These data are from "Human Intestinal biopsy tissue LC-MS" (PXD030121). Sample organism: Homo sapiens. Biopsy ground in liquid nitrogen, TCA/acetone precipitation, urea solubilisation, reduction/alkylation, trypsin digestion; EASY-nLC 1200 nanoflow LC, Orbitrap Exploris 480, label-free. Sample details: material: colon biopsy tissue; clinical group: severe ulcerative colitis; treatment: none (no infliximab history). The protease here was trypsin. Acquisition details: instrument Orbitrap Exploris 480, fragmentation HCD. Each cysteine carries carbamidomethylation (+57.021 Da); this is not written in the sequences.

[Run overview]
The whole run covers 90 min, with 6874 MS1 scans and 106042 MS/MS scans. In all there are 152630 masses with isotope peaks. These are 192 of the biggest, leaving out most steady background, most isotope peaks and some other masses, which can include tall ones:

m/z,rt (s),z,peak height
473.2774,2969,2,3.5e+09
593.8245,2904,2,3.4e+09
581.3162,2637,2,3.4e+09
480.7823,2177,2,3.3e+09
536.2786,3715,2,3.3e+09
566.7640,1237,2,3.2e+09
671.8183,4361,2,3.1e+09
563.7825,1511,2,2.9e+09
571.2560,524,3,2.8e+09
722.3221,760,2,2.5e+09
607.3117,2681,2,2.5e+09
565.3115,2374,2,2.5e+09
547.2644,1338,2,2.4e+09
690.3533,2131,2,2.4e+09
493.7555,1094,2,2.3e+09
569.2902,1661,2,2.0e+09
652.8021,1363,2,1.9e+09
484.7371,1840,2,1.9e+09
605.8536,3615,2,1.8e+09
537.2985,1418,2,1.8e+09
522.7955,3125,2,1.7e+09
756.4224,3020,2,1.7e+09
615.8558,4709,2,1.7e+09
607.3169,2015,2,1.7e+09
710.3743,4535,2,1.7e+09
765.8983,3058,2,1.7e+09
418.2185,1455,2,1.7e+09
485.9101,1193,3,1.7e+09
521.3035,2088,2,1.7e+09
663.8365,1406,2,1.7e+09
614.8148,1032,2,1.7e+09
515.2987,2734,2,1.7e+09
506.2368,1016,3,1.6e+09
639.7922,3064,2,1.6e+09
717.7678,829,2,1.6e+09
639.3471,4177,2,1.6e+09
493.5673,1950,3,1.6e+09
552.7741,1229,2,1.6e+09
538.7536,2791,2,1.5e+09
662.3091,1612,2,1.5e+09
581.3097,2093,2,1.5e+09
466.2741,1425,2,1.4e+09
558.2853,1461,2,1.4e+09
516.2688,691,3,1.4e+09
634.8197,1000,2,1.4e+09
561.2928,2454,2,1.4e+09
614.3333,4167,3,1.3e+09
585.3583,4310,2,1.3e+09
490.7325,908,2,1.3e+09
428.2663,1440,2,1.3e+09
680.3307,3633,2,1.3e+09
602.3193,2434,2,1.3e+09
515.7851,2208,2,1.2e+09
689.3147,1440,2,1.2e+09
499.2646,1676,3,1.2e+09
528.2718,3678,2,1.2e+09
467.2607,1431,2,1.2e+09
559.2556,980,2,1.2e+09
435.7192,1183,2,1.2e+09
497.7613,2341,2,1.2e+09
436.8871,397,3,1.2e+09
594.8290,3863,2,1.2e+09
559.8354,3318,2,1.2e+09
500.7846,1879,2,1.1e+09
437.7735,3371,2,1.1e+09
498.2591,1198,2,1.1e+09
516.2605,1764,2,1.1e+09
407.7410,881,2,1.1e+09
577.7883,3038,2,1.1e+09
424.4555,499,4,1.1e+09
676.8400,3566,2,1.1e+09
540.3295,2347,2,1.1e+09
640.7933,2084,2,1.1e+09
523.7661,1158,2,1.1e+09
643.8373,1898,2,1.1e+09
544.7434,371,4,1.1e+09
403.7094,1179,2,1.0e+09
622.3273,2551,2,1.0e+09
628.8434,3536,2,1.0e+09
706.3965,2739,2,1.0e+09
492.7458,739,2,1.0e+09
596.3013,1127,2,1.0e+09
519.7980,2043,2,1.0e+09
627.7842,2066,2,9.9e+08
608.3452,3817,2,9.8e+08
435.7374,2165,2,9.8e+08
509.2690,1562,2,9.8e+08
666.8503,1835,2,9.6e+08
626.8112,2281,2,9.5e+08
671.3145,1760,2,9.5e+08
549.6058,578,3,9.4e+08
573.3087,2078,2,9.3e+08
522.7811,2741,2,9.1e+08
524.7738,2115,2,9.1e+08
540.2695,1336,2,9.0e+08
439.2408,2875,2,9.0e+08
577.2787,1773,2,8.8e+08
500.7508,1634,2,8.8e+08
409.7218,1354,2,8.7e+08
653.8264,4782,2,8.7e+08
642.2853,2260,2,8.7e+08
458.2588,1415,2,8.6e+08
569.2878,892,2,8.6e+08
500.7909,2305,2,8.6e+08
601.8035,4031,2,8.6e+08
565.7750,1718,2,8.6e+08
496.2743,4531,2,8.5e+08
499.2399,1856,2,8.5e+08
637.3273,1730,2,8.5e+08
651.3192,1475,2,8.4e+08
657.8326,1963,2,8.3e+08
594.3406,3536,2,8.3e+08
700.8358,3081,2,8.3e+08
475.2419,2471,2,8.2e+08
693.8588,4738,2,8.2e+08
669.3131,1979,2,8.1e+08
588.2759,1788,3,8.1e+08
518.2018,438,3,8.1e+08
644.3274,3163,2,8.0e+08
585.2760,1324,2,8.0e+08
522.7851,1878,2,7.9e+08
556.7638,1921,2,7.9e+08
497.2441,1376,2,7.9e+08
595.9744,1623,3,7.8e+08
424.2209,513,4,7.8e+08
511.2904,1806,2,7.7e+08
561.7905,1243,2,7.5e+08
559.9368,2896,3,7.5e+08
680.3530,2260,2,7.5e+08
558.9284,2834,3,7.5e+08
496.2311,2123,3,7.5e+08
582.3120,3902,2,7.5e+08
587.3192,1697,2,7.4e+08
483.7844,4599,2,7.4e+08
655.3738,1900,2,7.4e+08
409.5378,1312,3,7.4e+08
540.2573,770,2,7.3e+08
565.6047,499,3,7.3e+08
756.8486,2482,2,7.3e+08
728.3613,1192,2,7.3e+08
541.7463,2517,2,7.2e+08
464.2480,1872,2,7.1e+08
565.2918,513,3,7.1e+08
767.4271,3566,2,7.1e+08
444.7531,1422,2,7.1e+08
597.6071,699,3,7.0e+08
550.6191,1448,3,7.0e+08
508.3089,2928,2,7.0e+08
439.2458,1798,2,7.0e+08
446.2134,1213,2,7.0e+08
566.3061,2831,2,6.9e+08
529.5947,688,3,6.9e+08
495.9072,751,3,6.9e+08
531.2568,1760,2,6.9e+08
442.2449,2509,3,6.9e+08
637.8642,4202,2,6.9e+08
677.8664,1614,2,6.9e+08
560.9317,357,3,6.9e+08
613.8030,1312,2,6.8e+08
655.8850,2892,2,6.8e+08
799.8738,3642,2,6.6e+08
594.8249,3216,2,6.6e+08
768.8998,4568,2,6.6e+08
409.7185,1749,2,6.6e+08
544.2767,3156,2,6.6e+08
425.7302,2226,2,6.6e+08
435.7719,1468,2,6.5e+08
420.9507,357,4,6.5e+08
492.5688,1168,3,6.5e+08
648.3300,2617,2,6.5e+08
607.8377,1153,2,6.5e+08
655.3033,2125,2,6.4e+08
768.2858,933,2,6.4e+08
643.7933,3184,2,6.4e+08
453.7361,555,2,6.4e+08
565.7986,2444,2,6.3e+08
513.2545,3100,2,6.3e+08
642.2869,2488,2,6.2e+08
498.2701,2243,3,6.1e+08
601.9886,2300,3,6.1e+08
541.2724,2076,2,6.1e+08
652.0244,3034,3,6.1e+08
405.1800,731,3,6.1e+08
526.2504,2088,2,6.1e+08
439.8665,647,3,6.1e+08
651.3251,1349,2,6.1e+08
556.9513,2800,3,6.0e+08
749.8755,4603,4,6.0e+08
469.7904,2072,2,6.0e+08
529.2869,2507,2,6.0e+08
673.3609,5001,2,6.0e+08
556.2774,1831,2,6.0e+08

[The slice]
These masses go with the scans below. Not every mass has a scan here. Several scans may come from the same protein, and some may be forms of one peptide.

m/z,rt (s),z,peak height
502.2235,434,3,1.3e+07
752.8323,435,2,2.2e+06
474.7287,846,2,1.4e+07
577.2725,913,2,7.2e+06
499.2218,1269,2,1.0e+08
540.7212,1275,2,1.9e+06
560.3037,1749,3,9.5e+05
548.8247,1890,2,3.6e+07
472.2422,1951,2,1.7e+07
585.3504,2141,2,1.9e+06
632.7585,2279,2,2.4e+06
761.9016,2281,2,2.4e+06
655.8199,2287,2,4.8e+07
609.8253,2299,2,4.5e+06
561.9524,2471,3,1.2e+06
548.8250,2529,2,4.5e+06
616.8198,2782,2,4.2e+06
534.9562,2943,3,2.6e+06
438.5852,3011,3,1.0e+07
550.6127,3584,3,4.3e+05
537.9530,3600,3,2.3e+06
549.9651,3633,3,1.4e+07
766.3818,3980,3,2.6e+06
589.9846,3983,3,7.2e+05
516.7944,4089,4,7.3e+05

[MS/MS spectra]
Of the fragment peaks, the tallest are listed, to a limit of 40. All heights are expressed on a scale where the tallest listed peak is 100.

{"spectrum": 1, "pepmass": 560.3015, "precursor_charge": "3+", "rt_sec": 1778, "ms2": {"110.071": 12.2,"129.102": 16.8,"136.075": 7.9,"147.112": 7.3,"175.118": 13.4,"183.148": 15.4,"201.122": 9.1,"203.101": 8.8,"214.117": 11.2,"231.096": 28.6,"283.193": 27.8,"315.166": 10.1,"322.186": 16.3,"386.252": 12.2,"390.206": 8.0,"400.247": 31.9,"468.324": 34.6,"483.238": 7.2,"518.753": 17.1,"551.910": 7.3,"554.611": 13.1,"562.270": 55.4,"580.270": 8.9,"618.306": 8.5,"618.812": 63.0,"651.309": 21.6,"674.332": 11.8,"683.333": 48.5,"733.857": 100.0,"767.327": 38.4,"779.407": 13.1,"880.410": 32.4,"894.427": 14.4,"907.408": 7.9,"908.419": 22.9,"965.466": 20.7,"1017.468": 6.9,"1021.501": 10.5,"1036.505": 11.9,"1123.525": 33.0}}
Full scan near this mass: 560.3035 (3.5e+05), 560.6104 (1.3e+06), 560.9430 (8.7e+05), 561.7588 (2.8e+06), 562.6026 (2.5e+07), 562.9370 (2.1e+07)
Likeliest peptide: RIVVPPHLGYGEEGR [good]
Assignments: y7 = 767.327; b4 = 468.324; y8 = 880.410; b7 2+ = 400.247; b5 2+ = 283.193; y1 = 175.118; Imm-H = 110.071; Imm-Y = 136.075; y9 = 1017.468
Likely interfering peptide: GGVTEISAADKAEEFR [z=3] - b3 = 214.117; b4 = 315.166; y2 = 322.186; y4 = 580.270; y5 = 651.309; y7 = 894.427; y8 = 965.466; y9 = 1036.505; y10 = 1123.525

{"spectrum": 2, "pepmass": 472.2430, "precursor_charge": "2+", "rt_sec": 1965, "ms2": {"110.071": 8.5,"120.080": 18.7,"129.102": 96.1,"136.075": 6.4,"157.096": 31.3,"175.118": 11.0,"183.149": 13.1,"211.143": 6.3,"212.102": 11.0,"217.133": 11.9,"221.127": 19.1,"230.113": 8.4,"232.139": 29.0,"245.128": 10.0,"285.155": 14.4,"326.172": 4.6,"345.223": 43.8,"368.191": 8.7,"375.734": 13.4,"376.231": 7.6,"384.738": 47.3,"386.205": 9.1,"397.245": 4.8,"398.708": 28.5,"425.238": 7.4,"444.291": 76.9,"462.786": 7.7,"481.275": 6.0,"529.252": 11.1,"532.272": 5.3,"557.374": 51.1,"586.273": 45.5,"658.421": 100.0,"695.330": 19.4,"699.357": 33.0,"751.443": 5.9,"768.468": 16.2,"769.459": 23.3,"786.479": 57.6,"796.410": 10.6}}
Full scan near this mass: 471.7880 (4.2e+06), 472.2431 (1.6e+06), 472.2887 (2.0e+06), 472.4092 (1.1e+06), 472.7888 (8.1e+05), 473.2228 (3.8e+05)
Likeliest peptide: FPLGPCPR [firm]
Assignments: y5 = 586.273; y6 = 699.357; y7 2+ = 398.708; Imm-F = 120.080; a2 = 217.133; y4 = 529.252; y1 = 175.118; y7 = 796.410; b2 = 245.128

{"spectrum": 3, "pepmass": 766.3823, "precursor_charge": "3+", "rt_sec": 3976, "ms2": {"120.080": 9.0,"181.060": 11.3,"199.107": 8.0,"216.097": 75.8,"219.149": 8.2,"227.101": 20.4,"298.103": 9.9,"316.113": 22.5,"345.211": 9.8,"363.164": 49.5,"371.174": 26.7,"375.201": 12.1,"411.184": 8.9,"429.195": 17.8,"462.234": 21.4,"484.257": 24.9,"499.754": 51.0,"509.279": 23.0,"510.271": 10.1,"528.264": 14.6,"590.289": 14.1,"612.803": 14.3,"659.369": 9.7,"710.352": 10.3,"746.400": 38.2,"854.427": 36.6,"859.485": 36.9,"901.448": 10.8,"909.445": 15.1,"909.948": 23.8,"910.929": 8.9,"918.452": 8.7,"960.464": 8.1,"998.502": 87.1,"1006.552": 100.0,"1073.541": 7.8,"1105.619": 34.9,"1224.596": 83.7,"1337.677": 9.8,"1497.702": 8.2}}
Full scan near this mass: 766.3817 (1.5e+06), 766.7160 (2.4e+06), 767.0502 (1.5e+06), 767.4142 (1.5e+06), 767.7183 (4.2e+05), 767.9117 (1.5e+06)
Likeliest peptide: SQFVQPICLPEPGSTFPAGHK [firm]
Assignments: y10 = 998.502; y12 = 1224.596; b2 = 216.097; y10 2+ = 499.754; b3 = 363.164; y16 2+ = 854.427; PIC internal = 371.174; PICL internal = 484.257; y17-NH3 2+ = 909.948; y5 = 509.279; b4 = 462.234; PE internal = 227.101; y17-H2O 2+ = 909.445; y12 2+ = 612.803; b5 = 590.289; QFV internal = 375.201; y9 = 901.448; PICLPE internal = 710.352; y13 = 1337.677; Imm-F = 120.080; y17 2+ = 918.452; y14 = 1497.702; b8 = 960.464; PE-CO internal = 199.107; b9 = 1073.541

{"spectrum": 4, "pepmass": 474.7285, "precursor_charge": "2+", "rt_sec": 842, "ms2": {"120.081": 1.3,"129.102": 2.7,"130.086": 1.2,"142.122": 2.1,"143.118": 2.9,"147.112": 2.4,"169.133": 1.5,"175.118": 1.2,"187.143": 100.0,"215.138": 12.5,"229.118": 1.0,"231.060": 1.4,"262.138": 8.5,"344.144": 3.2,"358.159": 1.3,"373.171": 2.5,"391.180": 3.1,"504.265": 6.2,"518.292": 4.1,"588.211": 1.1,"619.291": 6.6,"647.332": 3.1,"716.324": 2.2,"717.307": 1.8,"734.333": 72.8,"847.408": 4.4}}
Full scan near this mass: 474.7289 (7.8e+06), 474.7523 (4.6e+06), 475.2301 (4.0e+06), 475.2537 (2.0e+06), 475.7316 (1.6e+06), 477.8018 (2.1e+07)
Likeliest peptide: TIDDLEDK [firm]
Assignments: a2 = 187.143; b2 = 215.138; y2 = 262.138; y5 = 619.291; y4 = 504.265; y7 = 847.408; IDD internal = 344.144; y3 = 391.180; y1-H2O = 129.102; y3-H2O = 373.171; y1 = 147.112; DD internal = 231.060; DLE internal = 358.159; y1-NH3 = 130.086; ID internal = 229.118

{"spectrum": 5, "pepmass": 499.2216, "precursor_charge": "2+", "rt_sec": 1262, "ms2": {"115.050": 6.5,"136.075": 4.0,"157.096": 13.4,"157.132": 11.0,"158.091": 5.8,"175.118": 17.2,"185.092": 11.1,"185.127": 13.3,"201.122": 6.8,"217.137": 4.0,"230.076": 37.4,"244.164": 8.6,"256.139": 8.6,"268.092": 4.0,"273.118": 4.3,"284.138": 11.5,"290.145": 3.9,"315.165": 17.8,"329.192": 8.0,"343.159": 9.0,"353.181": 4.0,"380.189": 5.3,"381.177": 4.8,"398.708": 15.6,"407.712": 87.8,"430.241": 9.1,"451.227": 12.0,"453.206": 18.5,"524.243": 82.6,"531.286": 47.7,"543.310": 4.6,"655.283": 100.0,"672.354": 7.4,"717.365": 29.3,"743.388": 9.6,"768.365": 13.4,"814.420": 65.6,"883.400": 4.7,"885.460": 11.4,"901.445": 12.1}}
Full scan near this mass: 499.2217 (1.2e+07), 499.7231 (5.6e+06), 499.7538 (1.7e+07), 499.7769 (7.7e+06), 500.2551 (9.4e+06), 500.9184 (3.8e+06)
Likeliest peptide: GGDLMAYDR [firm]
Assignments: y5 = 655.283; y4 = 524.243; b3 = 230.076; y3 = 453.206; a4 = 315.165; y1 = 175.118; y6 = 768.365; b4 = 343.159; b2 = 115.050; y1-NH3 = 158.091; y7 = 883.400; y2-NH3 = 273.118; Imm-Y = 136.075; y2 = 290.145
Likely interfering peptide: LAAAEGLEPK [z=2] - b2 = 185.127; y2 = 244.164; y5 = 543.310; y6 = 672.354; y7 = 743.388; y9 = 885.460

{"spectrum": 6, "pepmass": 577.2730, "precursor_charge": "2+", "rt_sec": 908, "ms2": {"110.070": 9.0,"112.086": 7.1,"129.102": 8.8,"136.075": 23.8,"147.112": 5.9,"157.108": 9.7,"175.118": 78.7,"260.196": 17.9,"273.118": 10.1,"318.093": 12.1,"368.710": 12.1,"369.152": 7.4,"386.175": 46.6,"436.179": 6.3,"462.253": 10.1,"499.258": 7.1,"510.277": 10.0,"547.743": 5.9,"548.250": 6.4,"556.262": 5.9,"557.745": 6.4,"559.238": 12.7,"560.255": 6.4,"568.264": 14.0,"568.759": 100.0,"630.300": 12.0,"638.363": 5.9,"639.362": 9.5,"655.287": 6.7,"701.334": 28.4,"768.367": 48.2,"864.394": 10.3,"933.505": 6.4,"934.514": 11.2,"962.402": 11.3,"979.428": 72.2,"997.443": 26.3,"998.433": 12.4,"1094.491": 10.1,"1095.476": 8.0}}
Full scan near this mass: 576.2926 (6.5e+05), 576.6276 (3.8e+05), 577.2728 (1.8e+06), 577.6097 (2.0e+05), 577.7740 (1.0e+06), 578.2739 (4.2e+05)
Relative to scan 5, this peptide measures about 156.10 Da heavier. Recurring here: that scan's y1, y5 and y6. Moved by the same mass: scan 5's b3 to 386.175 (b4 here), b4 to 499.258 (b5 here).
Likeliest peptide: RGGDLMAYDR [firm]
Assignments: p-NH3 2+ = 568.759; y1 = 175.118; b9 = 979.428; y6 = 768.367; b4 = 386.175; b7 = 701.334; y9 = 997.443; Imm-Y = 136.075; p-H2O 2+ = 568.264; b6 = 630.300; b9-NH3 = 962.402; b8 = 864.394; y2-NH3 = 273.118; y1-H2O = 157.108; b4-NH3 = 369.152; Imm-R-NH3 = 112.086; b5 = 499.258; y5 = 655.287; y3-NH3 = 436.179

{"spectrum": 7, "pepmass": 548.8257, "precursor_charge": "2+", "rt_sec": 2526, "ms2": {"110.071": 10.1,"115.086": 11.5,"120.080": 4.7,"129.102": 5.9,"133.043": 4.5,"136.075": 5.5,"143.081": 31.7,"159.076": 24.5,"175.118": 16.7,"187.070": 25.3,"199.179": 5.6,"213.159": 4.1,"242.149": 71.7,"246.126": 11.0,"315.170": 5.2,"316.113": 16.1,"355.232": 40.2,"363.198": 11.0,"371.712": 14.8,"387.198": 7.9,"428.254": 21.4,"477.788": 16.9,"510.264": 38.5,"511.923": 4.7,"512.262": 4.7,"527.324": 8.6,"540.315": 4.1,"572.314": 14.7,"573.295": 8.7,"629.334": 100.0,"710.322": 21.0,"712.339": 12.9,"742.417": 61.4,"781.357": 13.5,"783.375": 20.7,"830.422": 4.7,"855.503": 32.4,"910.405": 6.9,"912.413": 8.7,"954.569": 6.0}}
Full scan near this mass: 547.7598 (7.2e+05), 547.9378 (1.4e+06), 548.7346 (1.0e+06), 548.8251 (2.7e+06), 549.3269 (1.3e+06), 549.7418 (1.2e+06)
Likeliest peptide: (carb)-VVLIGGKPDR [good]
Assignments: y6 = 629.334; b2 = 242.149; y7 = 742.417; b3 = 355.232; y8 = 855.503; b1 = 143.081; y8 2+ = 428.254; y9 2+ = 477.788; y1 = 175.118; y7 2+ = 371.712; y5 = 572.314; a1 = 115.086; y7-NH3 2+ = 363.198; y3 = 387.198; y9 = 954.569; y6 2+ = 315.170; VL internal = 213.159; p-NH3 2+ = 540.315

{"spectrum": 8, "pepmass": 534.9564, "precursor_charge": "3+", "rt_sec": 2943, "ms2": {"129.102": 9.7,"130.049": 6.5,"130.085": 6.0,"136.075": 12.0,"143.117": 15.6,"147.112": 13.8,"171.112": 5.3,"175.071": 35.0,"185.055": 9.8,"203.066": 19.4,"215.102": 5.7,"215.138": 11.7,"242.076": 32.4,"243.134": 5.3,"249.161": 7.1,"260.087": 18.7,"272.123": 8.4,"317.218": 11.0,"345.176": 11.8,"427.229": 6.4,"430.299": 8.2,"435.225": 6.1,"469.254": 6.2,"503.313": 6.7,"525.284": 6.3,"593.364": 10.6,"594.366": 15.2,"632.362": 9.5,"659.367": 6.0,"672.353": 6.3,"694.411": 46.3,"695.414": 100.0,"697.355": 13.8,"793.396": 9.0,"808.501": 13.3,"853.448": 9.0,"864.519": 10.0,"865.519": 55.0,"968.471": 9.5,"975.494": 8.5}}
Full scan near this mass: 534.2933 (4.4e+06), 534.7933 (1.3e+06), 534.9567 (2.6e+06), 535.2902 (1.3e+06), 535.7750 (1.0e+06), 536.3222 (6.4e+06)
Likeliest peptide: LEK(carb)TIDDLEDKLK [speculative]
Assignments: y1 = 147.112; a2 = 215.138; y1-H2O = 129.102; y5 = 632.362; y8 = 975.494; y4 = 503.313; y11-NH3 2+ = 672.353; y1-NH3 = 130.085; b2 = 243.134

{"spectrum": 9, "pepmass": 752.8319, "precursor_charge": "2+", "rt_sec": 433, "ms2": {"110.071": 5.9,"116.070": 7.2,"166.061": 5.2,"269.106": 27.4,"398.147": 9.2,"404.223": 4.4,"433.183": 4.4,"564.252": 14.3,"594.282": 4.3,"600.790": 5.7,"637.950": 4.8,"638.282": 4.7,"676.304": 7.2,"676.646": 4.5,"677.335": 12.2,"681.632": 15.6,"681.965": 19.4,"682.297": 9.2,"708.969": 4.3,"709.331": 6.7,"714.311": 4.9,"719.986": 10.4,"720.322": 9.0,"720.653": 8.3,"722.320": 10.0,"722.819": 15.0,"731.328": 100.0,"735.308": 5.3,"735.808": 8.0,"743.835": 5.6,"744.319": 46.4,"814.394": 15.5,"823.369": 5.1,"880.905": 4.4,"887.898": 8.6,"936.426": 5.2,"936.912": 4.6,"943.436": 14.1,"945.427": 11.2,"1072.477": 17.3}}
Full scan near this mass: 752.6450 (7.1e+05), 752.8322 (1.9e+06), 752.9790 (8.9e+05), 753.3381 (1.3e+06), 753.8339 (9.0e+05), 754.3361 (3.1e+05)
Likeliest peptide: (carb)-CTKEEHLCTQR [tentative]; CTK(carb)EEHLCTQR [speculative]
Too few site-determining ions to place the modification firmly.
Assignments, taking the likeliest candidate: p-NH3 2+ = 744.319; y8 = 1072.477; y6 = 814.394; y4 = 564.252; y7 = 943.436; y5 = 677.335; Imm-H = 110.071; y9 2+ = 600.790; y3 = 404.223; b3 = 433.183

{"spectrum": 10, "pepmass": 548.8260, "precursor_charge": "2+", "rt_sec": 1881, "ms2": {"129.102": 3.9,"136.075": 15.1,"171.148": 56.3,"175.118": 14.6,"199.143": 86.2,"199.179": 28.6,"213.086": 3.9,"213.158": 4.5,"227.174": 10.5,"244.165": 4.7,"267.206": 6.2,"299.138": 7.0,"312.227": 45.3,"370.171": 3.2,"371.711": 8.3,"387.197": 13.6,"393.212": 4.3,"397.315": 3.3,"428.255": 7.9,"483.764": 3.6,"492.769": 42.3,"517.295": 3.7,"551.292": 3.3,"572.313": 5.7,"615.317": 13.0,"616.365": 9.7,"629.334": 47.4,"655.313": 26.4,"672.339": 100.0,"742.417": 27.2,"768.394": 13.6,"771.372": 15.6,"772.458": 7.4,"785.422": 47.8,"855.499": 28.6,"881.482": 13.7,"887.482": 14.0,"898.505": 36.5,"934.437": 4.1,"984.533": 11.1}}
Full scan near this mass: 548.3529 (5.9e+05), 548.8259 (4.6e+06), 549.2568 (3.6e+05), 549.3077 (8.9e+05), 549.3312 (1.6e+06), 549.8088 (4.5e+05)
Likeliest peptide: VVLIGGK(carb)PDR [good]
Assignments: y6 = 672.339; b2 = 199.143; a2 = 171.148; y7 = 785.422; b3 = 312.227; y8 = 898.505; LI-CO internal = 199.179; y6-NH3 = 655.313; y1 = 175.118; y8-NH3 = 881.482; y7-NH3 = 768.394; y3 = 387.197; y5 = 615.317; LI internal = 227.174; VL internal = 213.158; y7 2+ = 393.212; PD internal = 213.086; y3-NH3 = 370.171

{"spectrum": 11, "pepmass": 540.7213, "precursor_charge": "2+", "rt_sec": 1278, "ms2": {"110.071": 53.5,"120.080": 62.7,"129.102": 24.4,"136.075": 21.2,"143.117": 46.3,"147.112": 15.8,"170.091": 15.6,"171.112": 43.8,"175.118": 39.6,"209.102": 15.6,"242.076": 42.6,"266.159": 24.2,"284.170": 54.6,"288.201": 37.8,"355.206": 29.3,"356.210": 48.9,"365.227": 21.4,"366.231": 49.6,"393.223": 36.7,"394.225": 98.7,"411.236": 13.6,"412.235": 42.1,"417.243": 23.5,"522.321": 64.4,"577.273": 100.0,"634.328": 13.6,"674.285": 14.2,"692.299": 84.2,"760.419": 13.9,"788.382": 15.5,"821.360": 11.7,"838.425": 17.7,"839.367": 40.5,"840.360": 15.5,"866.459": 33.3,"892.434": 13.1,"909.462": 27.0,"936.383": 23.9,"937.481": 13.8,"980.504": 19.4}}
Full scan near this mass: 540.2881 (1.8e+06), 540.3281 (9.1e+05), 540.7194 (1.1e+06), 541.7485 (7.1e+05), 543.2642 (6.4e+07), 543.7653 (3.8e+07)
Likeliest peptide: GSD(-h2o)FDCELR [fair]; GS(-h2o)DFDCELR [speculative]
Too few site-determining ions to place the modification firmly.
Assignments, taking the likeliest candidate: y4 = 577.273; y5 = 692.299; Imm-F = 120.080; b3 = 242.076; y6 = 839.367; y1 = 175.118; y2 = 288.201; y7 = 936.383; y3 = 417.243; y5-H2O = 674.285; y6-H2O = 821.360

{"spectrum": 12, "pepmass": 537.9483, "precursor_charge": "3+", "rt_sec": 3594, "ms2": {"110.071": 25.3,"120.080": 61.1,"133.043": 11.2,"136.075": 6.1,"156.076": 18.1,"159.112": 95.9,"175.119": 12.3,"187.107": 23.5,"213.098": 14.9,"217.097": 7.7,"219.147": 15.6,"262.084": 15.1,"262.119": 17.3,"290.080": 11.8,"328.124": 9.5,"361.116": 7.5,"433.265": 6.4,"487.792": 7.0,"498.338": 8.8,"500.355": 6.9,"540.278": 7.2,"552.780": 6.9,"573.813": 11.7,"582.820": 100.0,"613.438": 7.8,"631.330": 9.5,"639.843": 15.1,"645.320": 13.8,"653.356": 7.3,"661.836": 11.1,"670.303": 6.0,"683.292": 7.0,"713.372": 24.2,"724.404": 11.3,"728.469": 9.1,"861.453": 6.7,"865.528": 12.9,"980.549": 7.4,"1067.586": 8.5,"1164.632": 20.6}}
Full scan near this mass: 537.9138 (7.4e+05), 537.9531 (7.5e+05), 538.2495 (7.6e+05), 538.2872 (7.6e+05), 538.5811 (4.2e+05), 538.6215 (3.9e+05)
Likeliest peptide: SVFNPSDHDLVLIR [good]
Assignments: y10 2+ = 582.820; a2 = 159.112; Imm-F = 120.080; Imm-H = 110.071; y12 2+ = 713.372; b2 = 187.107; y10 = 1164.632; FN internal = 262.119; y11 2+ = 639.843; y7 = 865.528; y1 = 175.119; y10-H2O 2+ = 573.813; y11-NH3 2+ = 631.330; y6 = 728.469; y9 = 1067.586; y5 = 613.438; y8 = 980.549; y4 = 500.355; y7 2+ = 433.265

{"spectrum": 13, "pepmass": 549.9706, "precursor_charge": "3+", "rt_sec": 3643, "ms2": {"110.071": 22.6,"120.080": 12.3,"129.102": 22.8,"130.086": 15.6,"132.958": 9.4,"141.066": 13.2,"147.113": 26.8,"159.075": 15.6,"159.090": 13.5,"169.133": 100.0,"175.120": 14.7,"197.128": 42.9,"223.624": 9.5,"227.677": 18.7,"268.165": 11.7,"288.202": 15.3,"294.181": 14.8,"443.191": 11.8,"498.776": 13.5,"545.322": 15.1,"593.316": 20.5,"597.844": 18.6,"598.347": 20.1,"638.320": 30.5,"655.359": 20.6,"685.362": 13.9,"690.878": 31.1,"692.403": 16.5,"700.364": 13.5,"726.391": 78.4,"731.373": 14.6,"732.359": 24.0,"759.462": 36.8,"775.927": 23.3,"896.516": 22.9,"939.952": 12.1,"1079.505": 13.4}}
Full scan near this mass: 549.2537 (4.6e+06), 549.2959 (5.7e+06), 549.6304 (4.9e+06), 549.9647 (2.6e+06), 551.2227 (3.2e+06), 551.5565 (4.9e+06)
Likeliest peptide: PVAADGQLHTLGDLLK [firm]
Assignments: a2 = 169.133; y14 2+ = 726.391; b2 = 197.128; y7 = 759.462; y13 2+ = 690.878; b13 2+ = 638.320; y1 = 147.113; y15 2+ = 775.927; y8 = 896.516; y1-H2O = 129.102; Imm-H = 110.071; y12 2+ = 655.359; y11 2+ 13C = 598.347; y11 2+ = 597.844; y1-NH3 = 130.086; y5 = 545.322; b3 = 268.165

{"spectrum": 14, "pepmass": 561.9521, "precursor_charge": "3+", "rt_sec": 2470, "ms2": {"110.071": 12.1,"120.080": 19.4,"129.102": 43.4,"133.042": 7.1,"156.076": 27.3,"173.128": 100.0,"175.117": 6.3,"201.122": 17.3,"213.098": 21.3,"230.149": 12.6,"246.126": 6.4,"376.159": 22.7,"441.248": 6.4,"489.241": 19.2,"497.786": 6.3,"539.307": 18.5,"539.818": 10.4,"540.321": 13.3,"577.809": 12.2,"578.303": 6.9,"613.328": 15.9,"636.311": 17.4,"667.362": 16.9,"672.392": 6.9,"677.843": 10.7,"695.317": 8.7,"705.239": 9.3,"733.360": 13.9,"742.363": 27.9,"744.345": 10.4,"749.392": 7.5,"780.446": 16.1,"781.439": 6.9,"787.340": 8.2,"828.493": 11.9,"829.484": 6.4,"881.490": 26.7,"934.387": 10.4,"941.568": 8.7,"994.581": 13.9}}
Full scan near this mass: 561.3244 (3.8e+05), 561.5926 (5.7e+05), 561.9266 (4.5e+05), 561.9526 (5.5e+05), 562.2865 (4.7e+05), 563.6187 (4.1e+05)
Likeliest peptide: SIEEACLTLQHLNR [firm]
Assignments: a2 = 173.128; y12 2+ = 742.363; y7 = 881.490; y4 = 539.307; b2 = 201.122; y5 = 667.362; y6 = 780.446; y10 2+ = 613.328; y12-H2O 2+ = 733.360; y8 = 994.581; y9 2+ = 577.809; Imm-H = 110.071; y11 2+ = 677.843; Imm-C(cam) = 133.042; y7 2+ = 441.248; y8 2+ = 497.786; y1 = 175.117

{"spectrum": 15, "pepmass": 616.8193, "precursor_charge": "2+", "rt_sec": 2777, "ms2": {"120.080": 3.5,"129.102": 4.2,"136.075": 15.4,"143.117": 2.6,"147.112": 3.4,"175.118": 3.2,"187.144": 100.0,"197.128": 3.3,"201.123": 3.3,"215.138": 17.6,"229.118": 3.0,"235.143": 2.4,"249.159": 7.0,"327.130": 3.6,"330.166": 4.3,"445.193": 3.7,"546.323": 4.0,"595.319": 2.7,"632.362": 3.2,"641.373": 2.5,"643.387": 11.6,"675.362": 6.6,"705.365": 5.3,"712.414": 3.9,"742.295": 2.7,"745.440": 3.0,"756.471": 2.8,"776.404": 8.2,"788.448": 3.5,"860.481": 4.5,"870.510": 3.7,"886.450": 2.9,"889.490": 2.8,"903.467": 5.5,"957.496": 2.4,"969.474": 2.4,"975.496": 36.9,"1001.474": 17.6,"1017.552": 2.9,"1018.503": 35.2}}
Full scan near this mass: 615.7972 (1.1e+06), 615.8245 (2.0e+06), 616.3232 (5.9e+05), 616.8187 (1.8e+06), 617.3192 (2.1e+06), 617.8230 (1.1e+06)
Relative to scan 4, this peptide measures about 284.18 Da heavier. The peaks in common include that scan's b2 and y1. Moved by the same mass: that scan's y2 to 546.323 (y4 here), y3 to 675.362 (y5 here), y4 to 788.448 (y6 here).
Likeliest peptide: TIDDLEDK(carb)LK [good]
Assignments: a2 = 187.144; y8 = 1018.503; y8-NH3 = 1001.474; b2 = 215.138; y5 = 675.362; b3 = 330.166; y1-H2O = 129.102; y4 = 546.323; b4 = 445.193; y6 = 788.448; y1 = 147.112; ID-CO internal = 201.123; b2-H2O = 197.128; ID internal = 229.118; y7-NH3 = 886.450

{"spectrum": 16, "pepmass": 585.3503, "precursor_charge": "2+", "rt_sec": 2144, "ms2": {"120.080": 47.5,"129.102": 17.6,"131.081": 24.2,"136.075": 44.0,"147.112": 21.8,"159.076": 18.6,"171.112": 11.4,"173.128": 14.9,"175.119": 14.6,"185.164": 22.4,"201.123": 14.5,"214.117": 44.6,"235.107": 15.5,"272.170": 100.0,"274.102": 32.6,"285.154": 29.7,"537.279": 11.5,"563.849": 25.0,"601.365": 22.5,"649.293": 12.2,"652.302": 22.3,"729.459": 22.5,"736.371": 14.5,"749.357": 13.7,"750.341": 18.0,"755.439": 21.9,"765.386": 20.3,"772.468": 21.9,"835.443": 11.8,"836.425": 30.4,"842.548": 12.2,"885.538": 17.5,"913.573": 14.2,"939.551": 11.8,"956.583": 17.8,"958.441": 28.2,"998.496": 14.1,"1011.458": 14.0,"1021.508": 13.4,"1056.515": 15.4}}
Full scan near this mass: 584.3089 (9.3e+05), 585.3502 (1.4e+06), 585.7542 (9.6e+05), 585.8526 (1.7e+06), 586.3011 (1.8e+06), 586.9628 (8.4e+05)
Likeliest peptide: VNALK(carb)NLQVK [good]
Assignments: b2 = 214.117; b3 = 285.154; y5 = 601.365; y6-NH3 = 755.439; y6 = 772.468; y1 = 147.112; y8 = 956.583; y1-H2O = 129.102; y8-NH3 = 939.551

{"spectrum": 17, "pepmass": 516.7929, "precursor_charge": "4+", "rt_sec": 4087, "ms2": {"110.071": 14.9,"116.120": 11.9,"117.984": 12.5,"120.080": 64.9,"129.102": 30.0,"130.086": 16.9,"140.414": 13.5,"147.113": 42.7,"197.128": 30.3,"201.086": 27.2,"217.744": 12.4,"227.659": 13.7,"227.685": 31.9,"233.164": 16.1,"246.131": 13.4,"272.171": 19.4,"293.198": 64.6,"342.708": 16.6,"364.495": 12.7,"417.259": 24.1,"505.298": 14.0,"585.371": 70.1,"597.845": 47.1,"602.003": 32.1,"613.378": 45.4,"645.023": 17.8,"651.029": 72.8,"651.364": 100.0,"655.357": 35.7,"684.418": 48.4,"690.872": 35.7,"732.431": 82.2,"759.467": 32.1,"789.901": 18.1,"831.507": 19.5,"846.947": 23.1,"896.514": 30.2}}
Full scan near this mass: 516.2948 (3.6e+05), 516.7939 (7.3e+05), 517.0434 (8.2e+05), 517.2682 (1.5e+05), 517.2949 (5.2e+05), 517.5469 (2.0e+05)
Relative to scan 13, this peptide measures about 416.25 Da heavier. Shared peaks include scan 13's y1, y7, y8, y11 2+, y12 2+ and y13 2+. Shifted by that mass: scan 13's b2 to 613.378 (b5 here), b3 to 684.418 (b6 here).
Likeliest peptide: LFRPVAADGQLHTLGDLLK [firm]
Assignments: y18 3+ 13C = 651.364; y18 3+ = 651.029; Imm-F = 120.080; b6 = 684.418; y11 2+ = 597.845; b5 = 613.378; y1 = 147.113; y13 2+ = 690.872; y12 2+ = 655.357; y7 = 759.467; y17 3+ = 602.003; PV internal = 197.128; y8 = 896.514; y1-H2O = 129.102; b3 = 417.259; y1-NH3 = 130.086; b6 2+ = 342.708; a2 = 233.164; Imm-H = 110.071; y9 2+ = 505.298

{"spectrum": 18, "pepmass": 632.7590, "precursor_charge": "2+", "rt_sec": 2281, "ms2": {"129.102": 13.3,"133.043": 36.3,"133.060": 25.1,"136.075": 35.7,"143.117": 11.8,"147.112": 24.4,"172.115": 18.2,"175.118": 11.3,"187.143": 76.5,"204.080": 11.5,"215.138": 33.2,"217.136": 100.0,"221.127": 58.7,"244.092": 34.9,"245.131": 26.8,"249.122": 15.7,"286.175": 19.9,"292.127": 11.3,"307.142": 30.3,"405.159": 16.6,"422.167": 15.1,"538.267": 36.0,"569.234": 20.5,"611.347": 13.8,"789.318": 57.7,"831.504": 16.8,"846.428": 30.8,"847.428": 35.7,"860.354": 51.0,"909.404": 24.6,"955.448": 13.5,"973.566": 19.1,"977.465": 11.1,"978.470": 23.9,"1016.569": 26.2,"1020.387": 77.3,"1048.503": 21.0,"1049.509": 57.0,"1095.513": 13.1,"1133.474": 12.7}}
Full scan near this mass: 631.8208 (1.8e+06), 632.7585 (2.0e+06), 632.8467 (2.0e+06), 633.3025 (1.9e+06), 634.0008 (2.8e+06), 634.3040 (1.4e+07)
Likeliest peptide: MLCAGYFDCK [firm]
Assignments: a2 = 217.136; y8 = 1020.387; y6 = 789.318; y7 = 860.354; Imm-C(cam) = 133.043; Imm-Y = 136.075; y2 = 307.142; b2 = 245.131; y1 = 147.112; y4 = 569.234; b3 = 405.159; y3 = 422.167; y1-H2O = 129.102; y9 = 1133.474; AGY internal = 292.127

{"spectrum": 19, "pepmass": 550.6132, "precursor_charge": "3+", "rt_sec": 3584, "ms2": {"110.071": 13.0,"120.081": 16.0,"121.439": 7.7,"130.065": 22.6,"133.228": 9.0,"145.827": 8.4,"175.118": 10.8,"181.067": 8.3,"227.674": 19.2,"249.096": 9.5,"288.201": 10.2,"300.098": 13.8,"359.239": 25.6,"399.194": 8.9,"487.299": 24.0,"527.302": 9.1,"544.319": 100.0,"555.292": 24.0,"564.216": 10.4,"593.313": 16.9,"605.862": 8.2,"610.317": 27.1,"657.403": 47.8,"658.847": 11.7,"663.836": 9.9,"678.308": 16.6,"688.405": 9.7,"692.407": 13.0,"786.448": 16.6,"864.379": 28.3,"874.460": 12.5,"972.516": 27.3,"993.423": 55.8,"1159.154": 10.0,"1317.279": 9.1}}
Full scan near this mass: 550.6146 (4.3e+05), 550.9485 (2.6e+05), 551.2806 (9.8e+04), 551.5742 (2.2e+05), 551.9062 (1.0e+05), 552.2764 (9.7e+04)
Likeliest peptide: (pyro)-EGMLQHWELGQALR [speculative]
Assignments: y5 = 544.319; b8 = 993.423; y6 = 657.403; b7 = 864.379; y8 = 972.516; y10-H2O 2+ = 610.317; y3 = 359.239; y9 2+ = 555.292; y4 = 487.299; y7 = 786.448; b6 = 678.308; b3 = 300.098; Imm-H = 110.071; y1 = 175.118; y2 = 288.201; y5-NH3 = 527.302

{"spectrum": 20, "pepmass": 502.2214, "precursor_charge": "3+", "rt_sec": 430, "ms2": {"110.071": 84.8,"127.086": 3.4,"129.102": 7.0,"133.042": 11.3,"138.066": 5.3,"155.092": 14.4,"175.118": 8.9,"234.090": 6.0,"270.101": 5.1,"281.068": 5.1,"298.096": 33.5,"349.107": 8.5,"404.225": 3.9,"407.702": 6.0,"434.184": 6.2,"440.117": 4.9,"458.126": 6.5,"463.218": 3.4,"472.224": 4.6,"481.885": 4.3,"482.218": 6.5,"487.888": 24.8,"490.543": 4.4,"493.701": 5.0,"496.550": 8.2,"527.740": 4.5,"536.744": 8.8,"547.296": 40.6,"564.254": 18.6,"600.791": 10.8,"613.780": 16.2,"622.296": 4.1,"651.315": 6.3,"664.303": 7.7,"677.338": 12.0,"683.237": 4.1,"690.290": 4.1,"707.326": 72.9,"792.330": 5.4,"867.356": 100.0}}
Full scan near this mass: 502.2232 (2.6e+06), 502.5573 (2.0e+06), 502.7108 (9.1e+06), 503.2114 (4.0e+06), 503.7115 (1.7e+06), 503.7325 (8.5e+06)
Likeliest peptide: CTK(carb)EEHLCTQR [fair]; (carb)-CTKEEHLCTQR [speculative]
Too few site-determining ions to place the modification firmly.
Assignments, taking the likeliest candidate: Imm-H = 110.071; y4 = 564.254; y9-NH3 2+ = 613.780; y5 = 677.338; a1 = 133.042; y1 = 175.118; y8 2+ = 536.744; p-NH3 3+ = 496.550; y10-NH3 2+ = 664.303; a2 = 234.090; y6 2+ = 407.702; y7 2+ = 472.224; y8-H2O 2+ = 527.740; y9 2+ = 622.296; y3 = 404.225; y7-H2O 2+ = 463.218

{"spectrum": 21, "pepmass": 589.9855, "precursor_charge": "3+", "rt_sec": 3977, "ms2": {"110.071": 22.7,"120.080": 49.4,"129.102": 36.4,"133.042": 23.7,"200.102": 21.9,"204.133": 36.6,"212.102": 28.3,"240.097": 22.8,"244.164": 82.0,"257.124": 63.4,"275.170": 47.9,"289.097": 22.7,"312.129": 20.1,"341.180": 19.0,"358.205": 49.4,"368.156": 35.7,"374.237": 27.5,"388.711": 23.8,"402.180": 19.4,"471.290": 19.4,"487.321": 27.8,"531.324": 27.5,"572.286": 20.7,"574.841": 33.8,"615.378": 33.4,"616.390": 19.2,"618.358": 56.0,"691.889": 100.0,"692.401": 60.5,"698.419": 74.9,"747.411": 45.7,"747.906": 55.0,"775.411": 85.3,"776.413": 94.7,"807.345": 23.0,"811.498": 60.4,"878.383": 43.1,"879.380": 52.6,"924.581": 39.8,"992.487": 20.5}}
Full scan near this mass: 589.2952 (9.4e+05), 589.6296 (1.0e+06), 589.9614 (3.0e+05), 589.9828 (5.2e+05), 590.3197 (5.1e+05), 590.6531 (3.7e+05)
Likeliest peptide: EGAQFSSHLINLLNPK [good]
Assignments: y12 2+ = 691.889; y2 = 244.164; y6 = 698.419; GAQ internal = 257.124; y7 = 811.498; y11 2+ = 618.358; Imm-F = 120.080; y3 = 358.205; y13-NH3 2+ = 747.411; y8 = 924.581; y1-H2O = 129.102; b4-H2O = 368.156; y10 2+ = 574.841; NP internal = 212.102; y9 2+ = 531.324; b3-H2O = 240.097; Imm-H = 110.071; AQ internal = 200.102; SSH internal = 312.129; y4 = 471.290; y3-NH3 = 341.180
Likely interfering peptide: SKEEAFDAICQLVAGK [z=3] - y2 = 204.133; y3 = 275.170; y4 = 374.237; y5 = 487.321; y6 = 615.378; y7 = 775.411; b7 = 807.345; b8 = 878.383

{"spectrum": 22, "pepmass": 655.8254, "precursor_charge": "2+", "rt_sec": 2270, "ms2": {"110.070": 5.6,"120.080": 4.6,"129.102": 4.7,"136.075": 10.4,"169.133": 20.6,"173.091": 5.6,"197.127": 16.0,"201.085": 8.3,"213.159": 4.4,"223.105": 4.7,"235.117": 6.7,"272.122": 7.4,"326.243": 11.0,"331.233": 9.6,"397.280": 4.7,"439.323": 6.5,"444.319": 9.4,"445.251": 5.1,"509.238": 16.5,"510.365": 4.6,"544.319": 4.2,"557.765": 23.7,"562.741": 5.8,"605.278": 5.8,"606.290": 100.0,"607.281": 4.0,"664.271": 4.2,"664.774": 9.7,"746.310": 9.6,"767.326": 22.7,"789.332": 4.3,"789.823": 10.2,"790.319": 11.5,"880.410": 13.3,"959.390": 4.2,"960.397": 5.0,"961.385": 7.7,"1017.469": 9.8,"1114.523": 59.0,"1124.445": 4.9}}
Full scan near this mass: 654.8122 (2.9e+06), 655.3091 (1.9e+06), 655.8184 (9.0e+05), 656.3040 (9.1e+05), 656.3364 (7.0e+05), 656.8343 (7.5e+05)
Against scan 1, this peptide measures about 368.25 Da lighter. Shared peaks include that scan's y7, y8 and y9.
Likeliest peptide: VPPHLGYGEEGR [good]
Assignments: y11 2+ = 606.290; y10 = 1114.523; y10 2+ = 557.765; y7 = 767.326; a2 = 169.133; y9 2+ = 509.238; b2 = 197.127; y8 = 880.410; Imm-Y = 136.075; y9 = 1017.469; PH internal = 235.117; Imm-H = 110.070; PPHL internal = 445.251; b5 = 544.319

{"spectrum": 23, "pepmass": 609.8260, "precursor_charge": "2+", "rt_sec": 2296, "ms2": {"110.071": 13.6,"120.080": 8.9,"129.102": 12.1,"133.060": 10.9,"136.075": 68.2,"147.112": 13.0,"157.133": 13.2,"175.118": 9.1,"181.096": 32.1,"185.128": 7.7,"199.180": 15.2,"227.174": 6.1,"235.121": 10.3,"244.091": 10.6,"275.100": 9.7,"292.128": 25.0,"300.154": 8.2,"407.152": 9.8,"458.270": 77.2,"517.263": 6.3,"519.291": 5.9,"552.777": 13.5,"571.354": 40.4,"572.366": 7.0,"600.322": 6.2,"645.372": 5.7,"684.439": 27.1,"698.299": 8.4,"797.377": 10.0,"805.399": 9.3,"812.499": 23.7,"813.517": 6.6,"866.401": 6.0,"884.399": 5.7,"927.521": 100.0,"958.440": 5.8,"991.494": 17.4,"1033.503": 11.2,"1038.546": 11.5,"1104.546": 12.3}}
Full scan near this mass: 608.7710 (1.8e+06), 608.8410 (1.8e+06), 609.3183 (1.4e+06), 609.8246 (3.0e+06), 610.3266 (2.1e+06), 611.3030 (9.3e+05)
Likeliest peptide: unassigned

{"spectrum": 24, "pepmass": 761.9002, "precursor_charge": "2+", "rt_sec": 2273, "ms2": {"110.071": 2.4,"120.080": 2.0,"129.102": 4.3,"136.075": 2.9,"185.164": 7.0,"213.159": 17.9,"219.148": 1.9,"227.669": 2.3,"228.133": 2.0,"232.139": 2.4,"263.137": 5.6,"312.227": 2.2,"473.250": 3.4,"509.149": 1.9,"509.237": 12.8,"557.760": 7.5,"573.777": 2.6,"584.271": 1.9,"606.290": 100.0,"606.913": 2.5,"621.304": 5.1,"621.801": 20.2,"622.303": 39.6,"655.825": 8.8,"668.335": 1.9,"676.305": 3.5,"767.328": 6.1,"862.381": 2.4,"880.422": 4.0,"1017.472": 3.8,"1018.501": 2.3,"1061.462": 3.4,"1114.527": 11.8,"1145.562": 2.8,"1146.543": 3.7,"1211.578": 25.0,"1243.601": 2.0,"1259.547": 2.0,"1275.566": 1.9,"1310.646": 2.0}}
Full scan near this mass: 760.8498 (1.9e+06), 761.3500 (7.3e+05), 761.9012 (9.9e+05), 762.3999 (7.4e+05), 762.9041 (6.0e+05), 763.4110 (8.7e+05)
Compared with scan 1, the neutral mass is about 156.10 Da lighter. Shared peaks include that scan's y7, y8 and y9. Moved by the same mass: scan 1's b4 to 312.227 (b3 here).
Likeliest peptide: IVVPPHLGYGEEGR [firm]
Assignments: y11 2+ = 606.290; y11 = 1211.578; b2 = 213.159; y9 2+ = 509.237; y10 = 1114.527; y12 2+ = 655.825; y10 2+ = 557.760; a2 = 185.164; y7 = 767.328; y8 = 880.422; y9 = 1017.472; Imm-Y = 136.075; Imm-H = 110.071; y2 = 232.139; b3 = 312.227; y12 = 1310.646

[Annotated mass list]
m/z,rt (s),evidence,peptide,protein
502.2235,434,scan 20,CTK(carb)EEHLCTQR (site uncertain),TPM3
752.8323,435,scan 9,(carb)-CTKEEHLCTQR (only a guess),"TPM3, if the peptide is right"
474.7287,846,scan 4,TIDDLEDK,TPM3
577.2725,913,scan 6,RGGDLMAYDR,HNRNPK
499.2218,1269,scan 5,GGDLMAYDR,HNRNPK
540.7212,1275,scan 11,GSD(-h2o)FDCELR (site uncertain),HNRNPK
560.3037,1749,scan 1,RIVVPPHLGYGEEGR,FKBP9
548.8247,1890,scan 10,VVLIGGK(carb)PDR,HNRNPK
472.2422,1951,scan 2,FPLGPCPR,ACP2
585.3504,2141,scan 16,VNALK(carb)NLQVK,NAP1L1
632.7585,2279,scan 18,MLCAGYFDCK,HGFAC
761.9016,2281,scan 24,IVVPPHLGYGEEGR,FKBP9
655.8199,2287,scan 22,VPPHLGYGEEGR,FKBP9
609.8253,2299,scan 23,unknown,-
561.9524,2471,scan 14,SIEEACLTLQHLNR,MAP1A
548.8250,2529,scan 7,(carb)-VVLIGGKPDR,HNRNPK
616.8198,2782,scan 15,TIDDLEDK(carb)LK,TPM3
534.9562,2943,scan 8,LEK(carb)TIDDLEDKLK (only a guess),"TPM3, if the peptide is right"
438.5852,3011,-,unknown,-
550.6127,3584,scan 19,(pyro)-EGMLQHWELGQALR (only a guess),"ACP2, if the peptide is right"
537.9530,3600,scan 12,SVFNPSDHDLVLIR,HGFAC
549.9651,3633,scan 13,PVAADGQLHTLGDLLK,ATG5
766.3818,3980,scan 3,SQFVQPICLPEPGSTFPAGHK,HGFAC
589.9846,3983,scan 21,EGAQFSSHLINLLNPK,PLAA
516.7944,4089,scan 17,LFRPVAADGQLHTLGDLLK,ATG5

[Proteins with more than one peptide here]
- Scans 1, 22 and 24: 3 peptides of Peptidyl-prolyl cis-trans isomerase FKBP9 (FKBP9, O95302). These scans cover residues 332-346 of its 570 residues.
- Scans 3, 12 and 18: 3 peptides of Hepatocyte growth factor activator serine protease (HGFAC, Q04756). These scans cover residues 489-502, 514-534 and 581-590 of its 655 residues.
- Scans 4, 15 and 20: 3 peptides of Isoform 2 of Tropomyosin alpha-3 chain (TPM3, P06753-2). These scans cover residues 216-236 of its 248 residues. Scans 8 and 9 may belong here too.
- Scans 5, 6, 7, 10 and 11: 4 peptides of Heterogeneous nuclear ribonucleoprotein K (HNRNPK, P61978). These scans cover residues 140-148, 192-201 and 316-325 of its 463 residues.
- Scans 13 and 17: 2 peptides of Autophagy protein 5 (ATG5, Q9H1Y0). These scans cover residues 202-220 of its 275 residues.